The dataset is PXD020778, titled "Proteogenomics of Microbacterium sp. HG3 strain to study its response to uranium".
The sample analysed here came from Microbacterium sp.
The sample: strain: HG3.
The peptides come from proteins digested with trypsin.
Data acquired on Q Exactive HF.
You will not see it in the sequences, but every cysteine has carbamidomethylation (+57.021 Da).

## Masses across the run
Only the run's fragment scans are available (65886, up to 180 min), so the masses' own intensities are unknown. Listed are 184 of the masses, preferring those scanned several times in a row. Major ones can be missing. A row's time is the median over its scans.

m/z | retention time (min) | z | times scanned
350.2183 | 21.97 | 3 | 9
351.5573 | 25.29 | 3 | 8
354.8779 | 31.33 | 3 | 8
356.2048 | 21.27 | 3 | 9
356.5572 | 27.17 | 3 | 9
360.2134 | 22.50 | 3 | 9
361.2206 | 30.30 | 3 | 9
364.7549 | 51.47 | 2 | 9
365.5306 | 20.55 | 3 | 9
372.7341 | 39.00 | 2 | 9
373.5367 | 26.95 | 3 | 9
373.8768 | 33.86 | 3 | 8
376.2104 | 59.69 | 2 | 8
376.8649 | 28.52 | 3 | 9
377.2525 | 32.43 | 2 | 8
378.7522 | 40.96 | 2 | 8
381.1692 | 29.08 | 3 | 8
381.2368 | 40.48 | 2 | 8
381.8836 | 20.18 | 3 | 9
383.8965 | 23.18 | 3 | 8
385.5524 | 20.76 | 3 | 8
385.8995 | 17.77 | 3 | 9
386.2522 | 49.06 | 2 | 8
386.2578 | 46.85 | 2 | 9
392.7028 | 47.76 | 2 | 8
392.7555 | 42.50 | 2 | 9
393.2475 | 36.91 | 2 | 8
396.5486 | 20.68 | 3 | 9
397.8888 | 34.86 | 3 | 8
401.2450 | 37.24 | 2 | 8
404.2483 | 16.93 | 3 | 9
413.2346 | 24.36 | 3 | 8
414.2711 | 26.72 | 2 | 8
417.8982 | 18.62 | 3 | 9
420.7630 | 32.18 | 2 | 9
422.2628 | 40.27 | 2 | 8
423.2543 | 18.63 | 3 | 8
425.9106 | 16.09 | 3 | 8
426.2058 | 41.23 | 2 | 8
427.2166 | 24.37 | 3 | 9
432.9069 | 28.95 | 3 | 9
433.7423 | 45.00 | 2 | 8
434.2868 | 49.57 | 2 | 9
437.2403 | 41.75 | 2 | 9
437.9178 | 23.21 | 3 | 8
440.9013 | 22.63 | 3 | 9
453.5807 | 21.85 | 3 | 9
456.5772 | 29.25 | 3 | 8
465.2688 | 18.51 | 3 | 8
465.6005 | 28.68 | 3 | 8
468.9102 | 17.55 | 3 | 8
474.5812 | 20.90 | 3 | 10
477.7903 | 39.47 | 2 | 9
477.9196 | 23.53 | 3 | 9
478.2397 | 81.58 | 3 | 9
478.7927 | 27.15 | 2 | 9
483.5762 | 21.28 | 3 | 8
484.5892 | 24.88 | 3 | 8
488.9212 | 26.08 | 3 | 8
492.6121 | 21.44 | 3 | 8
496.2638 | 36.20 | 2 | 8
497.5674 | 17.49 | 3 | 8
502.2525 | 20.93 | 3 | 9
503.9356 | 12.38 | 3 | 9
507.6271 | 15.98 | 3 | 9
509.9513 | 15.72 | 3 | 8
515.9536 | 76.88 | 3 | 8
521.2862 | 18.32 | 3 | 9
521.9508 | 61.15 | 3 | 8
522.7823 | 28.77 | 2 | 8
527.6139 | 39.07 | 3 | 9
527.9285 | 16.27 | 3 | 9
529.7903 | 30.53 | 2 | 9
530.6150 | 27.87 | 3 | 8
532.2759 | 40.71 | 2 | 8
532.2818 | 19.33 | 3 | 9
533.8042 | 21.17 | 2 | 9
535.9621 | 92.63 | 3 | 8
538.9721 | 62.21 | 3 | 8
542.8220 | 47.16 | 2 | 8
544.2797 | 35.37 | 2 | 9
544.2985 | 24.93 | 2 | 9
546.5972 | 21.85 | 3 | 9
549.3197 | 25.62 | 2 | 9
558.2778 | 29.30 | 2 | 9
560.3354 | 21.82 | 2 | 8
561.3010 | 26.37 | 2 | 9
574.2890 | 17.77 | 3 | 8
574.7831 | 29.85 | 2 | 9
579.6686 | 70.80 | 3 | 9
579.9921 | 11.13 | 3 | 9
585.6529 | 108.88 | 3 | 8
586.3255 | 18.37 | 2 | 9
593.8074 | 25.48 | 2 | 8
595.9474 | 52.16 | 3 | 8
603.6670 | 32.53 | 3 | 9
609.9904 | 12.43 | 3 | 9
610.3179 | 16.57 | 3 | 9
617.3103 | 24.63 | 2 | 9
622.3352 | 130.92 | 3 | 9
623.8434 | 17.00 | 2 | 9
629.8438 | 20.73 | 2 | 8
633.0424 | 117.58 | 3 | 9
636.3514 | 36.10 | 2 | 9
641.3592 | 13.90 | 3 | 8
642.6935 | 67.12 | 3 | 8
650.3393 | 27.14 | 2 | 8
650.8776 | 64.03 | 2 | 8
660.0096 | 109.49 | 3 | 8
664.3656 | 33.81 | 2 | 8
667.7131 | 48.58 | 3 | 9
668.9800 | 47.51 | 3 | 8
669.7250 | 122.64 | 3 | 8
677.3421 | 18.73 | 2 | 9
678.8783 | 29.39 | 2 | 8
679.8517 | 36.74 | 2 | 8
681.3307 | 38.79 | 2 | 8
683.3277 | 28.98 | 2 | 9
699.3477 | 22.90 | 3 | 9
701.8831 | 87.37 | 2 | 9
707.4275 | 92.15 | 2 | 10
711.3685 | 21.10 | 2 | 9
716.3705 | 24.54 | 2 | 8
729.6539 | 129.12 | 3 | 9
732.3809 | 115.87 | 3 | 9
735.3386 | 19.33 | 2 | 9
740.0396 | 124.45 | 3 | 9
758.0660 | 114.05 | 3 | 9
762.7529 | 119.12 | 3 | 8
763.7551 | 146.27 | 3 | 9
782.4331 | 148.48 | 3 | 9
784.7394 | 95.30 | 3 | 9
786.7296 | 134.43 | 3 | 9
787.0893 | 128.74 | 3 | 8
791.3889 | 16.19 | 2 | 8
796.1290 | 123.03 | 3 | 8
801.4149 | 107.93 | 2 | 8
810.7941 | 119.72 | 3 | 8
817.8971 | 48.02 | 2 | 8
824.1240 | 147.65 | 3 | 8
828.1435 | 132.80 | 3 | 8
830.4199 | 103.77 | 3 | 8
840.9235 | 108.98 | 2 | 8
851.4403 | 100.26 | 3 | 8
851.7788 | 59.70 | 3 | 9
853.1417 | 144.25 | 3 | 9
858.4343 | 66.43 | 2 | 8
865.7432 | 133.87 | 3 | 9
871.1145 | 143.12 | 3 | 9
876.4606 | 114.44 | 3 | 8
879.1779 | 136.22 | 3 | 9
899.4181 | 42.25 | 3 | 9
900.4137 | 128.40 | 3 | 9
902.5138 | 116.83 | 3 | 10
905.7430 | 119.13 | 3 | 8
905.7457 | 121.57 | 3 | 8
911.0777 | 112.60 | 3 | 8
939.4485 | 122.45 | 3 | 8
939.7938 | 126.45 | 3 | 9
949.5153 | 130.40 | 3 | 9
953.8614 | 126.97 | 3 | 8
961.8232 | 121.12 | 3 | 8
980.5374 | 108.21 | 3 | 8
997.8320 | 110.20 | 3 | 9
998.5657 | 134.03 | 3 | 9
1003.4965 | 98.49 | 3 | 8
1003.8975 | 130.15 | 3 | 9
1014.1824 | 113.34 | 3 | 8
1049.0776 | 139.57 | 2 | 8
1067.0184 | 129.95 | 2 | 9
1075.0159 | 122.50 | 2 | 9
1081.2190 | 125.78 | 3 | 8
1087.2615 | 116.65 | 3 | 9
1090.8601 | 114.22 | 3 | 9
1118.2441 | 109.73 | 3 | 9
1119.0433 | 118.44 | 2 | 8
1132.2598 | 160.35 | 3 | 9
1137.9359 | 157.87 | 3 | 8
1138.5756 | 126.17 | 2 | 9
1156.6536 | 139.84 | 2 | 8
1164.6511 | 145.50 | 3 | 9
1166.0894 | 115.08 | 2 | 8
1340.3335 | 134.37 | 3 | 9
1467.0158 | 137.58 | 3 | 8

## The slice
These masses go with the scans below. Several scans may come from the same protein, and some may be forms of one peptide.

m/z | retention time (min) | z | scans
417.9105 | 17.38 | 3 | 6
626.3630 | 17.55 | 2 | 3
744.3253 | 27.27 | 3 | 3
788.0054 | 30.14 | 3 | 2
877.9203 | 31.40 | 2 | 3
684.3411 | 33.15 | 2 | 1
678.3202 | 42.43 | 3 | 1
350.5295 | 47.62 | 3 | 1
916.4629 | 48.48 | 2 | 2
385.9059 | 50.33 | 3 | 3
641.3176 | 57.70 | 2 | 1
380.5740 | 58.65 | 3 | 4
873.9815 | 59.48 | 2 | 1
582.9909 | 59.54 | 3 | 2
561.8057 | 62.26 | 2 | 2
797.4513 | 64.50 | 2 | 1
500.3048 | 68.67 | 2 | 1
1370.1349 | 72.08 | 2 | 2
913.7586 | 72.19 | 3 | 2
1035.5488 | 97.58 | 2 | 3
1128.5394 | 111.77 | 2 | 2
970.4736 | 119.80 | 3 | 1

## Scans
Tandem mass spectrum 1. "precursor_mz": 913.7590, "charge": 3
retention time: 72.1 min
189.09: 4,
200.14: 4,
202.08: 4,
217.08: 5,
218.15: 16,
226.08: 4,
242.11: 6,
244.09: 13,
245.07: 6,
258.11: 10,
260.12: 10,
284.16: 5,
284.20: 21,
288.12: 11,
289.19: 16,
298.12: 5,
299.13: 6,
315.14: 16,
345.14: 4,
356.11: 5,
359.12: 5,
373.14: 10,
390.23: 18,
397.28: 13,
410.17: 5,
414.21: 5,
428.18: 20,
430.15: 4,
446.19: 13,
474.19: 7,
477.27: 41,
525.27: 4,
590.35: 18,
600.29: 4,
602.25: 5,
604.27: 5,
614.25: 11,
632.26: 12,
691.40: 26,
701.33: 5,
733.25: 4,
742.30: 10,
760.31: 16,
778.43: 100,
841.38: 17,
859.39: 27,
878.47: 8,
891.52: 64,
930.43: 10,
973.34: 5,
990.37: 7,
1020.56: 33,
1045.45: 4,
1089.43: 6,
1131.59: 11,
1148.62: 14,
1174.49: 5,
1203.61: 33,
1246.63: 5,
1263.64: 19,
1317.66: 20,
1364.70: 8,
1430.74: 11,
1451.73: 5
Top hit: SATGEWQVADENSTDQEISTLSTAAK
Estimated confidence: 0.99
Competing matches: none
Labelled peaks: 218.15 -> y2, 289.19 -> y3, 390.23 -> y4, 477.27 -> y5, 590.35 -> y6, 691.40 -> y7, 778.43 -> y8, 891.52 -> y9, 1020.56 -> y10, 1148.62 -> y11, 1263.64 -> y12, 1364.70 -> y13, 1451.73 -> y14, 260.12 -> b3, 446.19 -> b5, 632.26 -> b6, 859.39 -> b8, 930.43 -> b9, 1045.45 -> b10, 200.14 -> y2-H2O, 1131.59 -> y11-NH3, 1246.63 -> y12-NH3, 242.11 -> b3-H2O, 299.13 -> b4-H2O, 428.18 -> b5-H2O, 614.25 -> b6-H2O, 841.38 -> b8-H2O, 604.27 -> a6, 189.09 -> int(ST), 202.08 -> int(NS), 217.08 -> int(TD), 226.08 -> int(EN-H2O), 244.09 -> int(EN), 245.07 -> int(DE), 258.11 -> int(QE), 288.12 -> int(TGE), 315.14 -> int(WQ), 345.14 -> int(TDQ), 373.14 -> int(DQE), 414.21 -> int(WQV)

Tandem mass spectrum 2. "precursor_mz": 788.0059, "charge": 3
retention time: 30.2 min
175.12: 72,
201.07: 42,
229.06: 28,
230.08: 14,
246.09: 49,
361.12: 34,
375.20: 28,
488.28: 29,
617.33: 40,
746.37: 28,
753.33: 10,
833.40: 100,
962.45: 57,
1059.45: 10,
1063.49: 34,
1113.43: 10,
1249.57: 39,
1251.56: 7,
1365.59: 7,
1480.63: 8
Top hit: MNDSAAHRDDWTESEELAER
Estimated confidence: 0.99
Competing matches: none
Source protein: Glyceraldehyde-3-phosphate dehydrogenase (NMQ05_12475, A0ACD4B3L6, Microbacterium maritypicum)
Labelled peaks: 175.12 -> y1, 375.20 -> y3, 488.28 -> y4, 617.33 -> y5, 746.37 -> y6, 833.40 -> y7, 962.45 -> y8, 1063.49 -> y9, 1249.57 -> y10, 246.09 -> b2, 361.12 -> b3, 1113.43 -> b10, 229.06 -> b2-NH3, 230.08 -> int(ND)

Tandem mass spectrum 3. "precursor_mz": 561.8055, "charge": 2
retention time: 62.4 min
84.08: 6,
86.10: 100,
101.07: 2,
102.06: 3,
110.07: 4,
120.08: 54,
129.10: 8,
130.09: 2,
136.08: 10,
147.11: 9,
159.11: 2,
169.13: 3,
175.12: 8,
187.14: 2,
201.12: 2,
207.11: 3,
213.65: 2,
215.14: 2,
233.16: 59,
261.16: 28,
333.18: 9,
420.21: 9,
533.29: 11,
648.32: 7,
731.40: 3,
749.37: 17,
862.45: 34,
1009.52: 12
Top hit: IFLTDLSGEK
Estimated confidence: 0.99
Competing matches: none
Source protein: SbsA Ig-like domain-containing protein (MLI01_21550, A0A4Y4BA20, Microbacterium maritypicum)
Labelled peaks: 147.11 -> y1, 333.18 -> y3, 420.21 -> y4, 533.29 -> y5, 648.32 -> y6, 749.37 -> y7, 862.45 -> y8, 1009.52 -> y9, 261.16 -> b2, 129.10 -> y1-H2O, 130.09 -> y1-NH3, 233.16 -> a2, 187.14 -> int(LT-CO), 201.12 -> int(LS), 215.14 -> int(LT), 84.08 -> immonium K-NH3, 86.10 -> immonium L/I, 102.06 -> immonium E, 120.08 -> immonium F

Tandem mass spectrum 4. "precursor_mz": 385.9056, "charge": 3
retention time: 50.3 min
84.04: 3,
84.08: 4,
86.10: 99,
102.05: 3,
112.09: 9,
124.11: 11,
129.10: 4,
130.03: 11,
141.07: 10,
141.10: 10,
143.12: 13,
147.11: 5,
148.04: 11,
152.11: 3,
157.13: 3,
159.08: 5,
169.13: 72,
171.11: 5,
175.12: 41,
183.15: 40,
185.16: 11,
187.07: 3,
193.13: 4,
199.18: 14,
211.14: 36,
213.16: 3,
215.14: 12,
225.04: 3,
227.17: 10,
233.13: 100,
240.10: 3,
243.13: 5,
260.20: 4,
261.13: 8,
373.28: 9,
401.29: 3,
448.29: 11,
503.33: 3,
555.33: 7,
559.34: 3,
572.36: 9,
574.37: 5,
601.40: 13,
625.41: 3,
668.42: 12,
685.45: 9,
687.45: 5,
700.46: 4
Top hit: M[Oxidation]IPLIGALRR
Estimated confidence: 0.90
Competing matches: none
Source protein: Glyceraldehyde-3-phosphate dehydrogenase (NMQ05_12475, A0ACD4B3L6, Microbacterium maritypicum)
Labelled peaks: 175.12 -> y1, 572.36 -> y5, 685.45 -> y6, 448.29 -> y8^2, 261.13 -> b2, 555.33 -> y5-NH3, 668.42 -> y6-NH3, 233.13 -> a2, 143.12 -> int(IG-CO), 171.11 -> int(IG), 183.15 -> int(IP-CO), 199.18 -> int(LI-CO), 211.14 -> int(IP), 227.17 -> int(LI), 86.10 -> immonium L/I, 112.09 -> immonium R-NH3

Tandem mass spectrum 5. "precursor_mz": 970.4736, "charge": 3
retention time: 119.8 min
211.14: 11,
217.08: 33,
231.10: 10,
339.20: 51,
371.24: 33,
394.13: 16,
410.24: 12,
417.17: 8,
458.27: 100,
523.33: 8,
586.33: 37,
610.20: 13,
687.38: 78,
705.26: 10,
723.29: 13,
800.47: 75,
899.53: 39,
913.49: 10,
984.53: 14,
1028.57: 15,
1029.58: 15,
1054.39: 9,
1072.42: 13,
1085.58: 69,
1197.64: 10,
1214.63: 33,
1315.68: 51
Top hit: TDYDDIDFSPIQALTEGEVITQSPVR
Estimated confidence: 0.99
Competing matches: none
Labelled peaks: 371.24 -> y3, 458.27 -> y4, 586.33 -> y5, 687.38 -> y6, 800.47 -> y7, 899.53 -> y8, 1028.57 -> y9, 1085.58 -> y10, 1214.63 -> y11, 1315.68 -> y12, 217.08 -> b2, 610.20 -> b5, 723.29 -> b6, 1072.42 -> b9, 705.26 -> b6-H2O, 1054.39 -> b9-H2O, 211.14 -> int(PI), 231.10 -> int(TE), 339.20 -> int(PIQ), 394.13 -> int(DYD), 410.24 -> int(PIQA), 523.33 -> int(PIQAL)

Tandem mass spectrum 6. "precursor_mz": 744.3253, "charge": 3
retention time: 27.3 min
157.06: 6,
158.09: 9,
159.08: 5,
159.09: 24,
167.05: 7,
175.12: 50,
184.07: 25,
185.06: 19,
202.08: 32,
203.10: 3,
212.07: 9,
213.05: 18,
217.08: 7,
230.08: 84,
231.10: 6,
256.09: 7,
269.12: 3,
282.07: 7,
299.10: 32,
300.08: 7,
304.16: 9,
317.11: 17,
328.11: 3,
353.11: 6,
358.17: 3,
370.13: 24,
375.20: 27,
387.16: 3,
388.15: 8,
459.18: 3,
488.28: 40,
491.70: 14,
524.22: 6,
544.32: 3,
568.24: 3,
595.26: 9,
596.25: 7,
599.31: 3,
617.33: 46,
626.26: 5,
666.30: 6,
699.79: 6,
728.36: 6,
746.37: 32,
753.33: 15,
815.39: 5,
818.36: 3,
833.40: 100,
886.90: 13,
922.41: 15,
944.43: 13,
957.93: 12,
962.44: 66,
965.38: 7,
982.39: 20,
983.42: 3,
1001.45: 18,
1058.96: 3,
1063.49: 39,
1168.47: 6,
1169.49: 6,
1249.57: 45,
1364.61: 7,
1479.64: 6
Relative to scan 2, this peptide measures about 131.04 Da lighter. Recurring here: that scan's y3, y4, y5, y6, y7, y8, y9 and y10. Shifted by that mass: scan 2's b3 to 230.08 (b2 here), b10 to 982.39 (b9 here).
Top hit: NDSAAHRDDWTESEELAER
Estimated confidence: 0.99
Competing matches: none
Source protein: Glyceraldehyde-3-phosphate dehydrogenase (NMQ05_12475, A0ACD4B3L6, Microbacterium maritypicum)
Labelled peaks: 175.12 -> y1, 304.16 -> y2, 375.20 -> y3, 488.28 -> y4, 617.33 -> y5, 746.37 -> y6, 833.40 -> y7, 962.44 -> y8, 1063.49 -> y9, 1249.57 -> y10, 1364.61 -> y11, 1479.64 -> y12, 818.36 -> y13^2, 886.90 -> y14^2, 922.41 -> y15^2, 957.93 -> y16^2, 1001.45 -> y17^2, 1058.96 -> y18^2, 230.08 -> b2, 317.11 -> b3, 388.15 -> b4, 459.18 -> b5, 596.25 -> b6, 982.39 -> b9, 491.70 -> b9^2, 1168.47 -> b10, 699.79 -> b12^2, 158.09 -> y1-NH3, 358.17 -> y3-NH3, 599.31 -> y5-H2O, 728.36 -> y6-H2O, 815.39 -> y7-H2O, 944.43 -> y8-H2O, 212.07 -> b2-H2O, 213.05 -> b2-NH3, 299.10 -> b3-H2O, 300.08 -> b3-NH3, 370.13 -> b4-H2O, 626.26 -> b11-H2O^2, 202.08 -> a2, 568.24 -> a6, 159.08 -> int(SA), 203.10 -> int(TE-CO), 217.08 -> int(ES), 231.10 -> int(TE), 387.16 -> int(RDD), 524.22 -> int(HRDD), 159.09 -> immonium W

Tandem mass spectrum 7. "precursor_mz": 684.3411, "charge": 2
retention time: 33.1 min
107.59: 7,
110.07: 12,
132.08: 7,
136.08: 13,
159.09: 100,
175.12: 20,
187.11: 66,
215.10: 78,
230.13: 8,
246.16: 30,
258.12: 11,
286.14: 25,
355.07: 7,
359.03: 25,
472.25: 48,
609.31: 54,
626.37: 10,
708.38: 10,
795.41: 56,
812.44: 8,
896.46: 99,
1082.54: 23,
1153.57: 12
Top hit: DVAWTSVHPEAR
Estimated confidence: 0.99
Competing matches: none
Source protein: tRNA (guanine-N(7)-)-methyltransferase (trmB, A0AAJ5V6S3, Microbacterium maritypicum)
Labelled peaks: 175.12 -> y1, 246.16 -> y2, 472.25 -> y4, 609.31 -> y5, 708.38 -> y6, 795.41 -> y7, 896.46 -> y8, 1082.54 -> y9, 1153.57 -> y10, 215.10 -> b2, 286.14 -> b3, 187.11 -> a2, 230.13 -> int(AW-CO), 258.12 -> int(AW), 110.07 -> immonium H, 159.09 -> immonium W

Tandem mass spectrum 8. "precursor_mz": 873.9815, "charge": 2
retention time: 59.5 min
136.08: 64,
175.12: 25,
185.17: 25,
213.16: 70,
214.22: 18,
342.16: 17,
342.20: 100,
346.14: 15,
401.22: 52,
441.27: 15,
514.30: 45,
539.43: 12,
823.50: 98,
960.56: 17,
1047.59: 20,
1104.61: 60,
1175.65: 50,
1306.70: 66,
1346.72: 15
Top hit: VLEVMAGSHPIVLPER
Estimated confidence: 0.99
Competing matches: none
Source protein: Glyceraldehyde-3-phosphate dehydrogenase (NMQ05_12475, A0ACD4B3L6, Microbacterium maritypicum)
Labelled peaks: 175.12 -> y1, 401.22 -> y3, 514.30 -> y4, 823.50 -> y7, 960.56 -> y8, 1047.59 -> y9, 1104.61 -> y10, 1175.65 -> y11, 1306.70 -> y12, 213.16 -> b2, 342.20 -> b3, 441.27 -> b4, 185.17 -> a2

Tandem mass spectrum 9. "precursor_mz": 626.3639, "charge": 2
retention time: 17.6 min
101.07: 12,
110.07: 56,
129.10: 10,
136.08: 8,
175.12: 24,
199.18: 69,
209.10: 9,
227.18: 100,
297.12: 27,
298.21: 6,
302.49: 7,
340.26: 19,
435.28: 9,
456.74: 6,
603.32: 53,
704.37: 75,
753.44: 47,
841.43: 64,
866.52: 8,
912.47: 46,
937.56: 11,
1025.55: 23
Top hit: ILIAHTGGGSGLR
Estimated confidence: 0.99
Competing matches: none
Source protein: Glyceraldehyde-3-phosphate dehydrogenase (NMQ05_12475, A0ACD4B3L6, Microbacterium maritypicum)
Labelled peaks: 175.12 -> y1, 603.32 -> y7, 704.37 -> y8, 841.43 -> y9, 912.47 -> y10, 456.74 -> y10^2, 1025.55 -> y11, 227.18 -> b2, 340.26 -> b3, 199.18 -> a2, 209.10 -> int(AH), 298.21 -> int(LIA), 110.07 -> immonium H

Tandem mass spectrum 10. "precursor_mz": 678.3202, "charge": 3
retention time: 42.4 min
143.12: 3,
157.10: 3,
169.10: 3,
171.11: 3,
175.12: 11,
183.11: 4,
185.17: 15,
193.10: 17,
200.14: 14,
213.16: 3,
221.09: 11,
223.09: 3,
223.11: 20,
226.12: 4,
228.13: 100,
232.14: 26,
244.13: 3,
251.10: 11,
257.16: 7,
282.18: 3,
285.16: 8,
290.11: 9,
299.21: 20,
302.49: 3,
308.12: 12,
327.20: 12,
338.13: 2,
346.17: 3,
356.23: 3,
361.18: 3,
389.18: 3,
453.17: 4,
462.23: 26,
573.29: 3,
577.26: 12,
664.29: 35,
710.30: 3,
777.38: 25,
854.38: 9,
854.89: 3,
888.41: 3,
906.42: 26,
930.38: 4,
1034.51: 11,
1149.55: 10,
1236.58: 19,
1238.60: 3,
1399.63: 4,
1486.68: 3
Top hit: GGLVGYSYSDKELSDTEGR
Estimated confidence: 0.99
Competing matches: none
Source protein: SbsA Ig-like domain-containing protein (MLI01_21550, A0A4Y4BA20, Microbacterium maritypicum)
Labelled peaks: 175.12 -> y1, 232.14 -> y2, 361.18 -> y3, 462.23 -> y4, 577.26 -> y5, 664.29 -> y6, 777.38 -> y7, 906.42 -> y8, 1034.51 -> y9, 1149.55 -> y10, 1236.58 -> y11, 1399.63 -> y12, 1486.68 -> y13, 228.13 -> b3, 327.20 -> b4, 223.11 -> y4-NH3^2, 888.41 -> y8-H2O, 200.14 -> a3, 299.21 -> a4, 143.12 -> int(GL-CO), 157.10 -> int(VG), 171.11 -> int(GL), 185.17 -> int(LV-CO), 193.10 -> int(GY-CO), 213.16 -> int(LV), 221.09 -> int(GY), 244.13 -> int(DK), 251.10 -> int(YS), 290.11 -> int(GYS-H2O), 308.12 -> int(GYS), 338.13 -> int(SYS), 453.17 -> int(SYSD)

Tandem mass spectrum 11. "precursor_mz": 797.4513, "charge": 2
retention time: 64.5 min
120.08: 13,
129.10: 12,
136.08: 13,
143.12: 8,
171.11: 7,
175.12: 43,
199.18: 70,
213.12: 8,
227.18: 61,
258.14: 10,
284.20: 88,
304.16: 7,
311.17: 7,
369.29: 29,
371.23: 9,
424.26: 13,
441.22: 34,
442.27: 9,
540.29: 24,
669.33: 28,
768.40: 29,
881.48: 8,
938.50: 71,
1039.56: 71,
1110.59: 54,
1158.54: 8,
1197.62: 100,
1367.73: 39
Top hit: LLGLSATGLVEVHER
Estimated confidence: 0.99
Competing matches: none
Source protein: Glyceraldehyde-3-phosphate dehydrogenase (NMQ05_12475, A0ACD4B3L6, Microbacterium maritypicum)
Labelled peaks: 175.12 -> y1, 304.16 -> y2, 441.22 -> y3, 540.29 -> y4, 669.33 -> y5, 768.40 -> y6, 881.48 -> y7, 938.50 -> y8, 1039.56 -> y9, 1110.59 -> y10, 1197.62 -> y11, 1367.73 -> y13, 227.18 -> b2, 284.20 -> b3, 199.18 -> a2, 143.12 -> int(LG-CO), 171.11 -> int(LG), 258.14 -> int(GLS), 371.23 -> int(LGLS)

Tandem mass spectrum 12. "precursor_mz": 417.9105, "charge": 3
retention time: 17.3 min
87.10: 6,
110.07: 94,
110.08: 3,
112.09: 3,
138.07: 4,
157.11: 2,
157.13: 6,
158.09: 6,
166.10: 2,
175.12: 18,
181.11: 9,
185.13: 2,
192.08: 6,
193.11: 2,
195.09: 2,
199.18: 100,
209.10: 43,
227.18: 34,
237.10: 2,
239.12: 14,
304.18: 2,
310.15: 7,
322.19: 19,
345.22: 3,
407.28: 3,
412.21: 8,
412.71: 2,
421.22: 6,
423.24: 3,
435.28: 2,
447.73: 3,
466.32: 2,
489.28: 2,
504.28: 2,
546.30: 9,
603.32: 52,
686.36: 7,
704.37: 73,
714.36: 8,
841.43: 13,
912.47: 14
Same neutral mass as scan 9, at another charge and at about the same time. Recurring here: that scan's b2, y1, y7, y8, y9 and y10.
Top hit: ILIAHTGGGSGLR
Estimated confidence: 0.99
Competing matches: none
Source protein: Glyceraldehyde-3-phosphate dehydrogenase (NMQ05_12475, A0ACD4B3L6, Microbacterium maritypicum)
Labelled peaks: 175.12 -> y1, 345.22 -> y3, 489.28 -> y5, 546.30 -> y6, 603.32 -> y7, 704.37 -> y8, 841.43 -> y9, 421.22 -> y9^2, 912.47 -> y10, 227.18 -> b2, 157.11 -> y1-H2O, 158.09 -> y1-NH3, 686.36 -> y8-H2O, 412.21 -> y9-H2O^2, 412.71 -> y9-NH3^2, 447.73 -> y10-H2O^2, 504.28 -> y11-H2O^2, 199.18 -> a2, 157.13 -> int(IA-CO), 181.11 -> int(AH-CO), 185.13 -> int(IA), 209.10 -> int(AH), 239.12 -> int(HT), 310.15 -> int(AHT), 322.19 -> int(IAH), 423.24 -> int(IAHT), 435.28 -> int(LIAH), 110.07 -> immonium H, 112.09 -> immonium R-NH3

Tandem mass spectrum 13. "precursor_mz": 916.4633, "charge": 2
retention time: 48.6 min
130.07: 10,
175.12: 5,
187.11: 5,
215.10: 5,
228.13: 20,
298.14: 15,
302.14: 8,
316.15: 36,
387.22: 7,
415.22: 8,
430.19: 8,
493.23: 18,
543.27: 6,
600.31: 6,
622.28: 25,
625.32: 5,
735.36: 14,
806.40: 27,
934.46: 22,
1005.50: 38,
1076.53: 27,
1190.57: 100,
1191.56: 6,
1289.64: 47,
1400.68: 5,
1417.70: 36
Top hit: ISDVQVNAAQAIESSGSR
Estimated confidence: 0.99
Competing matches: none
Source protein: SbsA Ig-like domain-containing protein (MLI01_21550, A0A4Y4BA20, Microbacterium maritypicum)
Labelled peaks: 175.12 -> y1, 493.23 -> y5, 622.28 -> y6, 735.36 -> y7, 806.40 -> y8, 934.46 -> y9, 1005.50 -> y10, 1076.53 -> y11, 1190.57 -> y12, 1289.64 -> y13, 1417.70 -> y14, 316.15 -> b3, 415.22 -> b4, 543.27 -> b5, 1400.68 -> y14-NH3, 298.14 -> b3-H2O, 625.32 -> b6-NH3, 387.22 -> a4, 187.11 -> int(DV-CO), 215.10 -> int(DV), 228.13 -> int(VQ), 430.19 -> int(SDVQ)

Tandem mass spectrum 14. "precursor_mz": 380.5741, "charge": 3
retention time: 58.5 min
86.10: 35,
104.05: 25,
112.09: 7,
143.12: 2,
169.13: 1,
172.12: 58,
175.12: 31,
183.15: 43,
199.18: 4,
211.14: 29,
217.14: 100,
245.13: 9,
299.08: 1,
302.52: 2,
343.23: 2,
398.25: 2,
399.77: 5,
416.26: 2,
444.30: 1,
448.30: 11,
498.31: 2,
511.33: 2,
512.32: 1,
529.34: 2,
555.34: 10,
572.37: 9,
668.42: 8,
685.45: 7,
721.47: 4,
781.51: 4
Against scan 4, this peptide measures about 15.99 Da lighter. Recurring here: scan 4's y1, y5, y6 and y8^2. Shifted by that mass: that scan's b2 to 245.13.
Top hit: MIPLIGALRR
Estimated confidence: 0.99
Competing matches: none
Source protein: Glyceraldehyde-3-phosphate dehydrogenase (NMQ05_12475, A0ACD4B3L6, Microbacterium maritypicum)
Labelled peaks: 175.12 -> y1, 444.30 -> y3, 572.37 -> y5, 685.45 -> y6, 343.23 -> y6^2, 399.77 -> y7^2, 448.30 -> y8^2, 245.13 -> b2, 498.31 -> y4-NH3, 555.34 -> y5-NH3, 668.42 -> y6-NH3, 781.51 -> y7-NH3, 217.14 -> a2, 183.15 -> int(IP-CO), 211.14 -> int(IP), 86.10 -> immonium L/I, 104.05 -> immonium M, 112.09 -> immonium R-NH3

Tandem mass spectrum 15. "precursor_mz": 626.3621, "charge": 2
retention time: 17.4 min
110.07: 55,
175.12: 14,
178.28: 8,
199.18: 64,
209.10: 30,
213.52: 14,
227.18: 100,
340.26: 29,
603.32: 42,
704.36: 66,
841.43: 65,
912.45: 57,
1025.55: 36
Same neutral mass as scan 12, in a different charge state and at about the same time. Recurring here: scan 12's b2, y1, y7, y8 and y9.
Top hit: ILIAHTGGGSGLR
Estimated confidence: 0.99
Competing matches: none
Source protein: Glyceraldehyde-3-phosphate dehydrogenase (NMQ05_12475, A0ACD4B3L6, Microbacterium maritypicum)
Labelled peaks: 175.12 -> y1, 603.32 -> y7, 704.36 -> y8, 841.43 -> y9, 1025.55 -> y11, 227.18 -> b2, 340.26 -> b3, 199.18 -> a2, 209.10 -> int(AH), 110.07 -> immonium H

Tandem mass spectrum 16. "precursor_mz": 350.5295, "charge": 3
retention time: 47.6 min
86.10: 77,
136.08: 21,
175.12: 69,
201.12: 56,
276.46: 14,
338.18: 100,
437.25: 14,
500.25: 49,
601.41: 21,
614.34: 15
Top hit: DIRDLVYR
Estimated confidence: 0.99
Competing matches: none
Source protein: tRNA (guanine-N(7)-)-methyltransferase (trmB, A0AAJ5V6S3, Microbacterium maritypicum)
Labelled peaks: 175.12 -> y1, 338.18 -> y2, 437.25 -> y3, 500.25 -> b4, 201.12 -> a2, 86.10 -> immonium L/I, 136.08 -> immonium Y

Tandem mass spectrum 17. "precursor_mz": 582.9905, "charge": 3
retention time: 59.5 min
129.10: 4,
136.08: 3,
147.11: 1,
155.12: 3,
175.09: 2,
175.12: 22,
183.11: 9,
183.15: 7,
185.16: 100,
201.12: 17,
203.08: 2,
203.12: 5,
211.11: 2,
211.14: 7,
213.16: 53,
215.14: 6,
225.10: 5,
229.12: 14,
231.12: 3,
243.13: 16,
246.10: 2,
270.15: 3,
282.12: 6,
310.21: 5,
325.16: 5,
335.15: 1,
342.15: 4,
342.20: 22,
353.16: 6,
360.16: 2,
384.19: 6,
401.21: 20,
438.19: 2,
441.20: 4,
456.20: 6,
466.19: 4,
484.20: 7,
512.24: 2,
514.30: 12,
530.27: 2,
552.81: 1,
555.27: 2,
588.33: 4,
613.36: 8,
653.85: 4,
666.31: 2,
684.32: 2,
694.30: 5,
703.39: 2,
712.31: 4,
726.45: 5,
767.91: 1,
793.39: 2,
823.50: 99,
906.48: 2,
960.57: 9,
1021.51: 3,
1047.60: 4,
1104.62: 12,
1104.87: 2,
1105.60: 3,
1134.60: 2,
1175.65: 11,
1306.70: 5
Same neutral mass as scan 8, in a different charge state and at about the same time. Recurring here: scan 8's y3, y4, y7, y8, y9, y10, y11 and y12.
Top hit: VLEVMAGSHPIVLPER
Estimated confidence: 0.99
Competing matches: none
Source protein: Glyceraldehyde-3-phosphate dehydrogenase (NMQ05_12475, A0ACD4B3L6, Microbacterium maritypicum)
Labelled peaks: 175.12 -> y1, 401.21 -> y3, 514.30 -> y4, 613.36 -> y5, 726.45 -> y6, 823.50 -> y7, 960.57 -> y8, 1047.60 -> y9, 1104.62 -> y10, 552.81 -> y10^2, 1175.65 -> y11, 588.33 -> y11^2, 1306.70 -> y12, 653.85 -> y12^2, 703.39 -> y13^2, 767.91 -> y14^2, 213.16 -> b2, 342.20 -> b3, 1021.51 -> b10, 1134.60 -> b11, 384.19 -> y3-NH3, 185.16 -> a2, 175.09 -> int(MA-CO), 183.15 -> int(PI-CO), 201.12 -> int(EV-CO), 203.08 -> int(MA), 203.12 -> int(VM-CO), 211.11 -> int(EV-H2O), 211.14 -> int(PI), 215.14 -> int(LE-CO), 225.10 -> int(SH), 229.12 -> int(EV), 231.12 -> int(VM), 243.13 -> int(LE), 282.12 -> int(GSH), 310.21 -> int(PIV), 342.15 -> int(EVM-H2O), 353.16 -> int(AGSH), 360.16 -> int(EVM)

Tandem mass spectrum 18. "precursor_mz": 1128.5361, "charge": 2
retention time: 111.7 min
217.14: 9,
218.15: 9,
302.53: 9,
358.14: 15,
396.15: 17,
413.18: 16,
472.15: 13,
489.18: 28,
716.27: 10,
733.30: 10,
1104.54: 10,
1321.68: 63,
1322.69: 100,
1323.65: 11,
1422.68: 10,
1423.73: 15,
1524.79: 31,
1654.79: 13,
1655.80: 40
Top hit: AGNDMIMTTPGFFEGALDAVAK
Estimated confidence: 0.90
Competing matches: none
Labelled peaks: 218.15 -> y2, 1321.68 -> y13, 1654.79 -> y16, 358.14 -> b4, 489.18 -> b5, 733.30 -> b7, 472.15 -> b5-NH3, 716.27 -> b7-NH3, 1322.69 -> y13 13C

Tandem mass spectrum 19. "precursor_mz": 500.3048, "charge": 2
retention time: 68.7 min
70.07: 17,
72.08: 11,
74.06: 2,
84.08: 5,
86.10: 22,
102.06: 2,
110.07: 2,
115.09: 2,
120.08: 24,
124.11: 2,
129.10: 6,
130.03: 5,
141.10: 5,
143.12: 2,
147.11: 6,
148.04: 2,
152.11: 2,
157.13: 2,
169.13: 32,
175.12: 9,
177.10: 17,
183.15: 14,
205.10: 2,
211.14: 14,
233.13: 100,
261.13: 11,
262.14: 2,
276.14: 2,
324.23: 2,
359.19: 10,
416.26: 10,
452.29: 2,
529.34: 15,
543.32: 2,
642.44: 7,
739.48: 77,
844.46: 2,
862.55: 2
Compared with scan 4, this peptide measures about 156.10 Da lighter. The peaks in common include that scan's b2 and y1. Moved by the same mass: that scan's y5 to 416.26 (y4 here), y6 to 529.34 (y5 here).
Top hit: M[Oxidation]IPLIGALR
Estimated confidence: 0.99
Competing matches: none
Source protein: Glyceraldehyde-3-phosphate dehydrogenase (NMQ05_12475, A0ACD4B3L6, Microbacterium maritypicum)
Labelled peaks: 175.12 -> y1, 416.26 -> y4, 529.34 -> y5, 642.44 -> y6, 739.48 -> y7, 261.13 -> b2, 233.13 -> a2, 183.15 -> int(IP-CO), 211.14 -> int(IP), 452.29 -> int(PLIGA), 70.07 -> immonium P, 86.10 -> immonium L/I

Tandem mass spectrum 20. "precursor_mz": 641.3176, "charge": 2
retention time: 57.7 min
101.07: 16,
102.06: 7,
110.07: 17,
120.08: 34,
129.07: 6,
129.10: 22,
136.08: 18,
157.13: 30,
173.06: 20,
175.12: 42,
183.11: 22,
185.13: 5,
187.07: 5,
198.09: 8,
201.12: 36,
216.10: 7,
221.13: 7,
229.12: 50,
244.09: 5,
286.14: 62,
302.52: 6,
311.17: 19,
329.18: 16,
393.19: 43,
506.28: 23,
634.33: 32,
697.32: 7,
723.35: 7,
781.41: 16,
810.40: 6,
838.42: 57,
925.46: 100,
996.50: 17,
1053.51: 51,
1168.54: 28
Top hit: LDGASGFQISMR
Estimated confidence: 0.90
Competing matches: IDGASGFQTMVR, probability 0.10
Another sequence also explains some of the peaks.
Source protein: Sugar ABC transporter permease (PWF71_02385, A0AAJ5VC58, Microbacterium maritypicum)
Labelled peaks (first sequence): 175.12 -> y1, 393.19 -> y3, 506.28 -> y4, 634.33 -> y5, 781.41 -> y6, 838.42 -> y7, 925.46 -> y8, 996.50 -> y9, 1053.51 -> y10, 1168.54 -> y11, 229.12 -> b2, 286.14 -> b3, 201.12 -> a2, 129.07 -> int(GA), 173.06 -> int(DG), 198.09 -> int(GAS-H2O), 216.10 -> int(GAS), 244.09 -> int(DGA), 311.17 -> int(QIS-H2O), 329.18 -> int(QIS), 101.07 -> immonium Q, 120.08 -> immonium F

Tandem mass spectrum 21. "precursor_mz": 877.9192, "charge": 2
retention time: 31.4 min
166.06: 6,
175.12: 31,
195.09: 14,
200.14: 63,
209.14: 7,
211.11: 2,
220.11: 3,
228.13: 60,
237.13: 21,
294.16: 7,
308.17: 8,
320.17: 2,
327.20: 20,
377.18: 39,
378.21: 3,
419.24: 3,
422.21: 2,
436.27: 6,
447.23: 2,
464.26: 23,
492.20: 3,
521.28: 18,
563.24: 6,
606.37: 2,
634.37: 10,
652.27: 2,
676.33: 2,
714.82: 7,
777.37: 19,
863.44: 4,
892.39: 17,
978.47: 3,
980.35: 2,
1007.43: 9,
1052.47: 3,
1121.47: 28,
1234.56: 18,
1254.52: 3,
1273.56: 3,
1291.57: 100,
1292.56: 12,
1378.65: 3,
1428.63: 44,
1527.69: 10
Top hit: NIVHGINDDTIADSDR
Estimated confidence: 0.99
Competing matches: none
Source protein: Glyceraldehyde-3-phosphate dehydrogenase (NMQ05_12475, A0ACD4B3L6, Microbacterium maritypicum)
Labelled peaks: 175.12 -> y1, 377.18 -> y3, 492.20 -> y4, 563.24 -> y5, 676.33 -> y6, 777.37 -> y7, 892.39 -> y8, 1007.43 -> y9, 1121.47 -> y10, 1234.56 -> y11, 1291.57 -> y12, 1428.63 -> y13, 714.82 -> y13^2, 1527.69 -> y14, 228.13 -> b2, 327.20 -> b3, 464.26 -> b4, 521.28 -> b5, 634.37 -> b6, 863.44 -> b8, 978.47 -> b9, 1378.65 -> b13, 1273.56 -> y12-H2O, 211.11 -> b2-NH3, 447.23 -> b4-NH3, 200.14 -> a2, 436.27 -> a4, 195.09 -> int(HG), 209.14 -> int(VH-CO), 237.13 -> int(VH), 294.16 -> int(VHG), 308.17 -> int(HGI), 422.21 -> int(HGIN)

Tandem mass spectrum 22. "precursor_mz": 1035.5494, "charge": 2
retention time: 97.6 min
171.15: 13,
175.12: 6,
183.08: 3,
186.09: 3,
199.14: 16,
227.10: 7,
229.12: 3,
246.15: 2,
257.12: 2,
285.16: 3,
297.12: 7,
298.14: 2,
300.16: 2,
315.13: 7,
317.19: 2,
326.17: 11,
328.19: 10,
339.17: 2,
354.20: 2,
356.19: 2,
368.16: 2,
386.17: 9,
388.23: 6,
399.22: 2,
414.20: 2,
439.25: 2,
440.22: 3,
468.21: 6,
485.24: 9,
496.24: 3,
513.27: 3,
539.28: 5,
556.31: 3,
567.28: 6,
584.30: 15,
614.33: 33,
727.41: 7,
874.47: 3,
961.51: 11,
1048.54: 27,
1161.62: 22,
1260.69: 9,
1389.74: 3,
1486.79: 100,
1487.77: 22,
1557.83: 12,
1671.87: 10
Top hit: VVEANAPEVLSSFLPEAAAR
Estimated confidence: 0.99
Competing matches: none
Source protein: tRNA (guanine-N(7)-)-methyltransferase (trmB, A0AAJ5V6S3, Microbacterium maritypicum)
Labelled peaks: 175.12 -> y1, 246.15 -> y2, 317.19 -> y3, 388.23 -> y4, 614.33 -> y6, 727.41 -> y7, 874.47 -> y8, 961.51 -> y9, 1048.54 -> y10, 1161.62 -> y11, 1260.69 -> y12, 1389.74 -> y13, 1486.79 -> y14, 1557.83 -> y15, 1671.87 -> y16, 199.14 -> b2, 328.19 -> b3, 399.22 -> b4, 513.27 -> b5, 584.30 -> b6, 496.24 -> b5-NH3, 567.28 -> b6-NH3, 171.15 -> a2, 556.31 -> a6, 186.09 -> int(AN), 227.10 -> int(PE), 229.12 -> int(VE), 257.12 -> int(ANA), 297.12 -> int(EAN-H2O), 300.16 -> int(VEA), 315.13 -> int(EAN), 326.17 -> int(PEV), 386.17 -> int(EANA), 414.20 -> int(VEAN), 439.25 -> int(PEVL)

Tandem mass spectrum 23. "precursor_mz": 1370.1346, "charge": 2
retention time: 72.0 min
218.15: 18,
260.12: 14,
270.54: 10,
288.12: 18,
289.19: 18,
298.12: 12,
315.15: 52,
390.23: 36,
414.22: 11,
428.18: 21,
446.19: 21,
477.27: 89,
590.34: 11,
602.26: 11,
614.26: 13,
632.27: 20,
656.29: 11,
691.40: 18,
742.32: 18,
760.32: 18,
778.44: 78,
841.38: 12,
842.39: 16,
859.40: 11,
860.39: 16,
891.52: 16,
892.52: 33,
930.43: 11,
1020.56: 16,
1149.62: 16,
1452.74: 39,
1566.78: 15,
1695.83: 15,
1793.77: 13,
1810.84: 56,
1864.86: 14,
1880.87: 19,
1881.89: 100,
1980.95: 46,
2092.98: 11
The same neutral mass as scan 1, at another charge and at about the same time. The peaks in common include scan 1's y3, y4, y5, y6, y7, y8, y9 and y10.
Top hit: SATGEWQVADENSTDQEISTLSTAAK
Estimated confidence: 0.99
Competing matches: none
Labelled peaks: 218.15 -> y2, 289.19 -> y3, 390.23 -> y4, 477.27 -> y5, 590.34 -> y6, 691.40 -> y7, 778.44 -> y8, 891.52 -> y9, 1020.56 -> y10, 1880.87 -> y18, 260.12 -> b3, 446.19 -> b5, 632.27 -> b6, 760.32 -> b7, 859.40 -> b8, 930.43 -> b9, 428.18 -> b5-H2O, 614.26 -> b6-H2O, 742.32 -> b7-H2O, 841.38 -> b8-H2O, 288.12 -> int(TGE), 315.15 -> int(WQ), 414.22 -> int(WQV)

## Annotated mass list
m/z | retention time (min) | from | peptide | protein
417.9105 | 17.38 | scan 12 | ILIAHTGGGSGLR | Glyceraldehyde-3-phosphate dehydrogenase (A0ACD4B3L6)
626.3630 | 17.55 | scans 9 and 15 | ILIAHTGGGSGLR | Glyceraldehyde-3-phosphate dehydrogenase (A0ACD4B3L6)
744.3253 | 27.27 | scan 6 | NDSAAHRDDWTESEELAER | Glyceraldehyde-3-phosphate dehydrogenase (A0ACD4B3L6)
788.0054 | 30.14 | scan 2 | MNDSAAHRDDWTESEELAER | Glyceraldehyde-3-phosphate dehydrogenase (A0ACD4B3L6)
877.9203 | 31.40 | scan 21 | NIVHGINDDTIADSDR | Glyceraldehyde-3-phosphate dehydrogenase (A0ACD4B3L6)
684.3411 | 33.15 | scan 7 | DVAWTSVHPEAR | trmB
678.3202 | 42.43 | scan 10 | GGLVGYSYSDKELSDTEGR | SbsA Ig-like domain-containing protein (A0A4Y4BA20)
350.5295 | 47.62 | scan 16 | DIRDLVYR | trmB
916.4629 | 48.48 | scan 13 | ISDVQVNAAQAIESSGSR | SbsA Ig-like domain-containing protein (A0A4Y4BA20)
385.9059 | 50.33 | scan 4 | M[Oxidation]IPLIGALRR | Glyceraldehyde-3-phosphate dehydrogenase (A0ACD4B3L6)
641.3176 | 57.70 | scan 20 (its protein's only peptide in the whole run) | LDGASGFQISMR | Sugar ABC transporter permease (A0AAJ5VC58) (rests on one peptide)
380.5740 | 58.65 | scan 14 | MIPLIGALRR | Glyceraldehyde-3-phosphate dehydrogenase (A0ACD4B3L6)
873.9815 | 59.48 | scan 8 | VLEVMAGSHPIVLPER | Glyceraldehyde-3-phosphate dehydrogenase (A0ACD4B3L6)
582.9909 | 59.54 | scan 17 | VLEVMAGSHPIVLPER | Glyceraldehyde-3-phosphate dehydrogenase (A0ACD4B3L6)
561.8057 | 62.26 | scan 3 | IFLTDLSGEK | SbsA Ig-like domain-containing protein (A0A4Y4BA20)
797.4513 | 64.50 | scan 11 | LLGLSATGLVEVHER | Glyceraldehyde-3-phosphate dehydrogenase (A0ACD4B3L6)
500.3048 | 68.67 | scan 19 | M[Oxidation]IPLIGALR | Glyceraldehyde-3-phosphate dehydrogenase (A0ACD4B3L6)
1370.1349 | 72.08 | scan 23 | SATGEWQVADENSTDQEISTLSTAAK | -
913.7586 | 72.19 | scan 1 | SATGEWQVADENSTDQEISTLSTAAK | -
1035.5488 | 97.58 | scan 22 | VVEANAPEVLSSFLPEAAAR | trmB
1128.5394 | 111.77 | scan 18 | AGNDMIMTTPGFFEGALDAVAK | -
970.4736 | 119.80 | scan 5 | TDYDDIDFSPIQALTEGEVITQSPVR | -

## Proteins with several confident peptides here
- Scans 2, 4, 6, 8, 9, 11, 12, 14, 15, 17, 19 and 21: 8 peptides of Glyceraldehyde-3-phosphate dehydrogenase (NMQ05_12475, A0ACD4B3L6, Microbacterium maritypicum). These scans cover residues 1-30, 43-57, 141-153, 263-278 and 460-475 of its 482 residues.
- Scans 3, 10 and 13: 3 peptides of SbsA Ig-like domain-containing protein (MLI01_21550, A0A4Y4BA20, Microbacterium maritypicum). These scans cover residues 212-229, 319-328 and 390-408 of its 633 residues.
- Scans 7, 16 and 22: 3 peptides of tRNA (guanine-N(7)-)-methyltransferase (trmB, A0AAJ5V6S3, Microbacterium maritypicum). These scans cover residues 43-54, 118-137 and 229-236 of its 241 residues.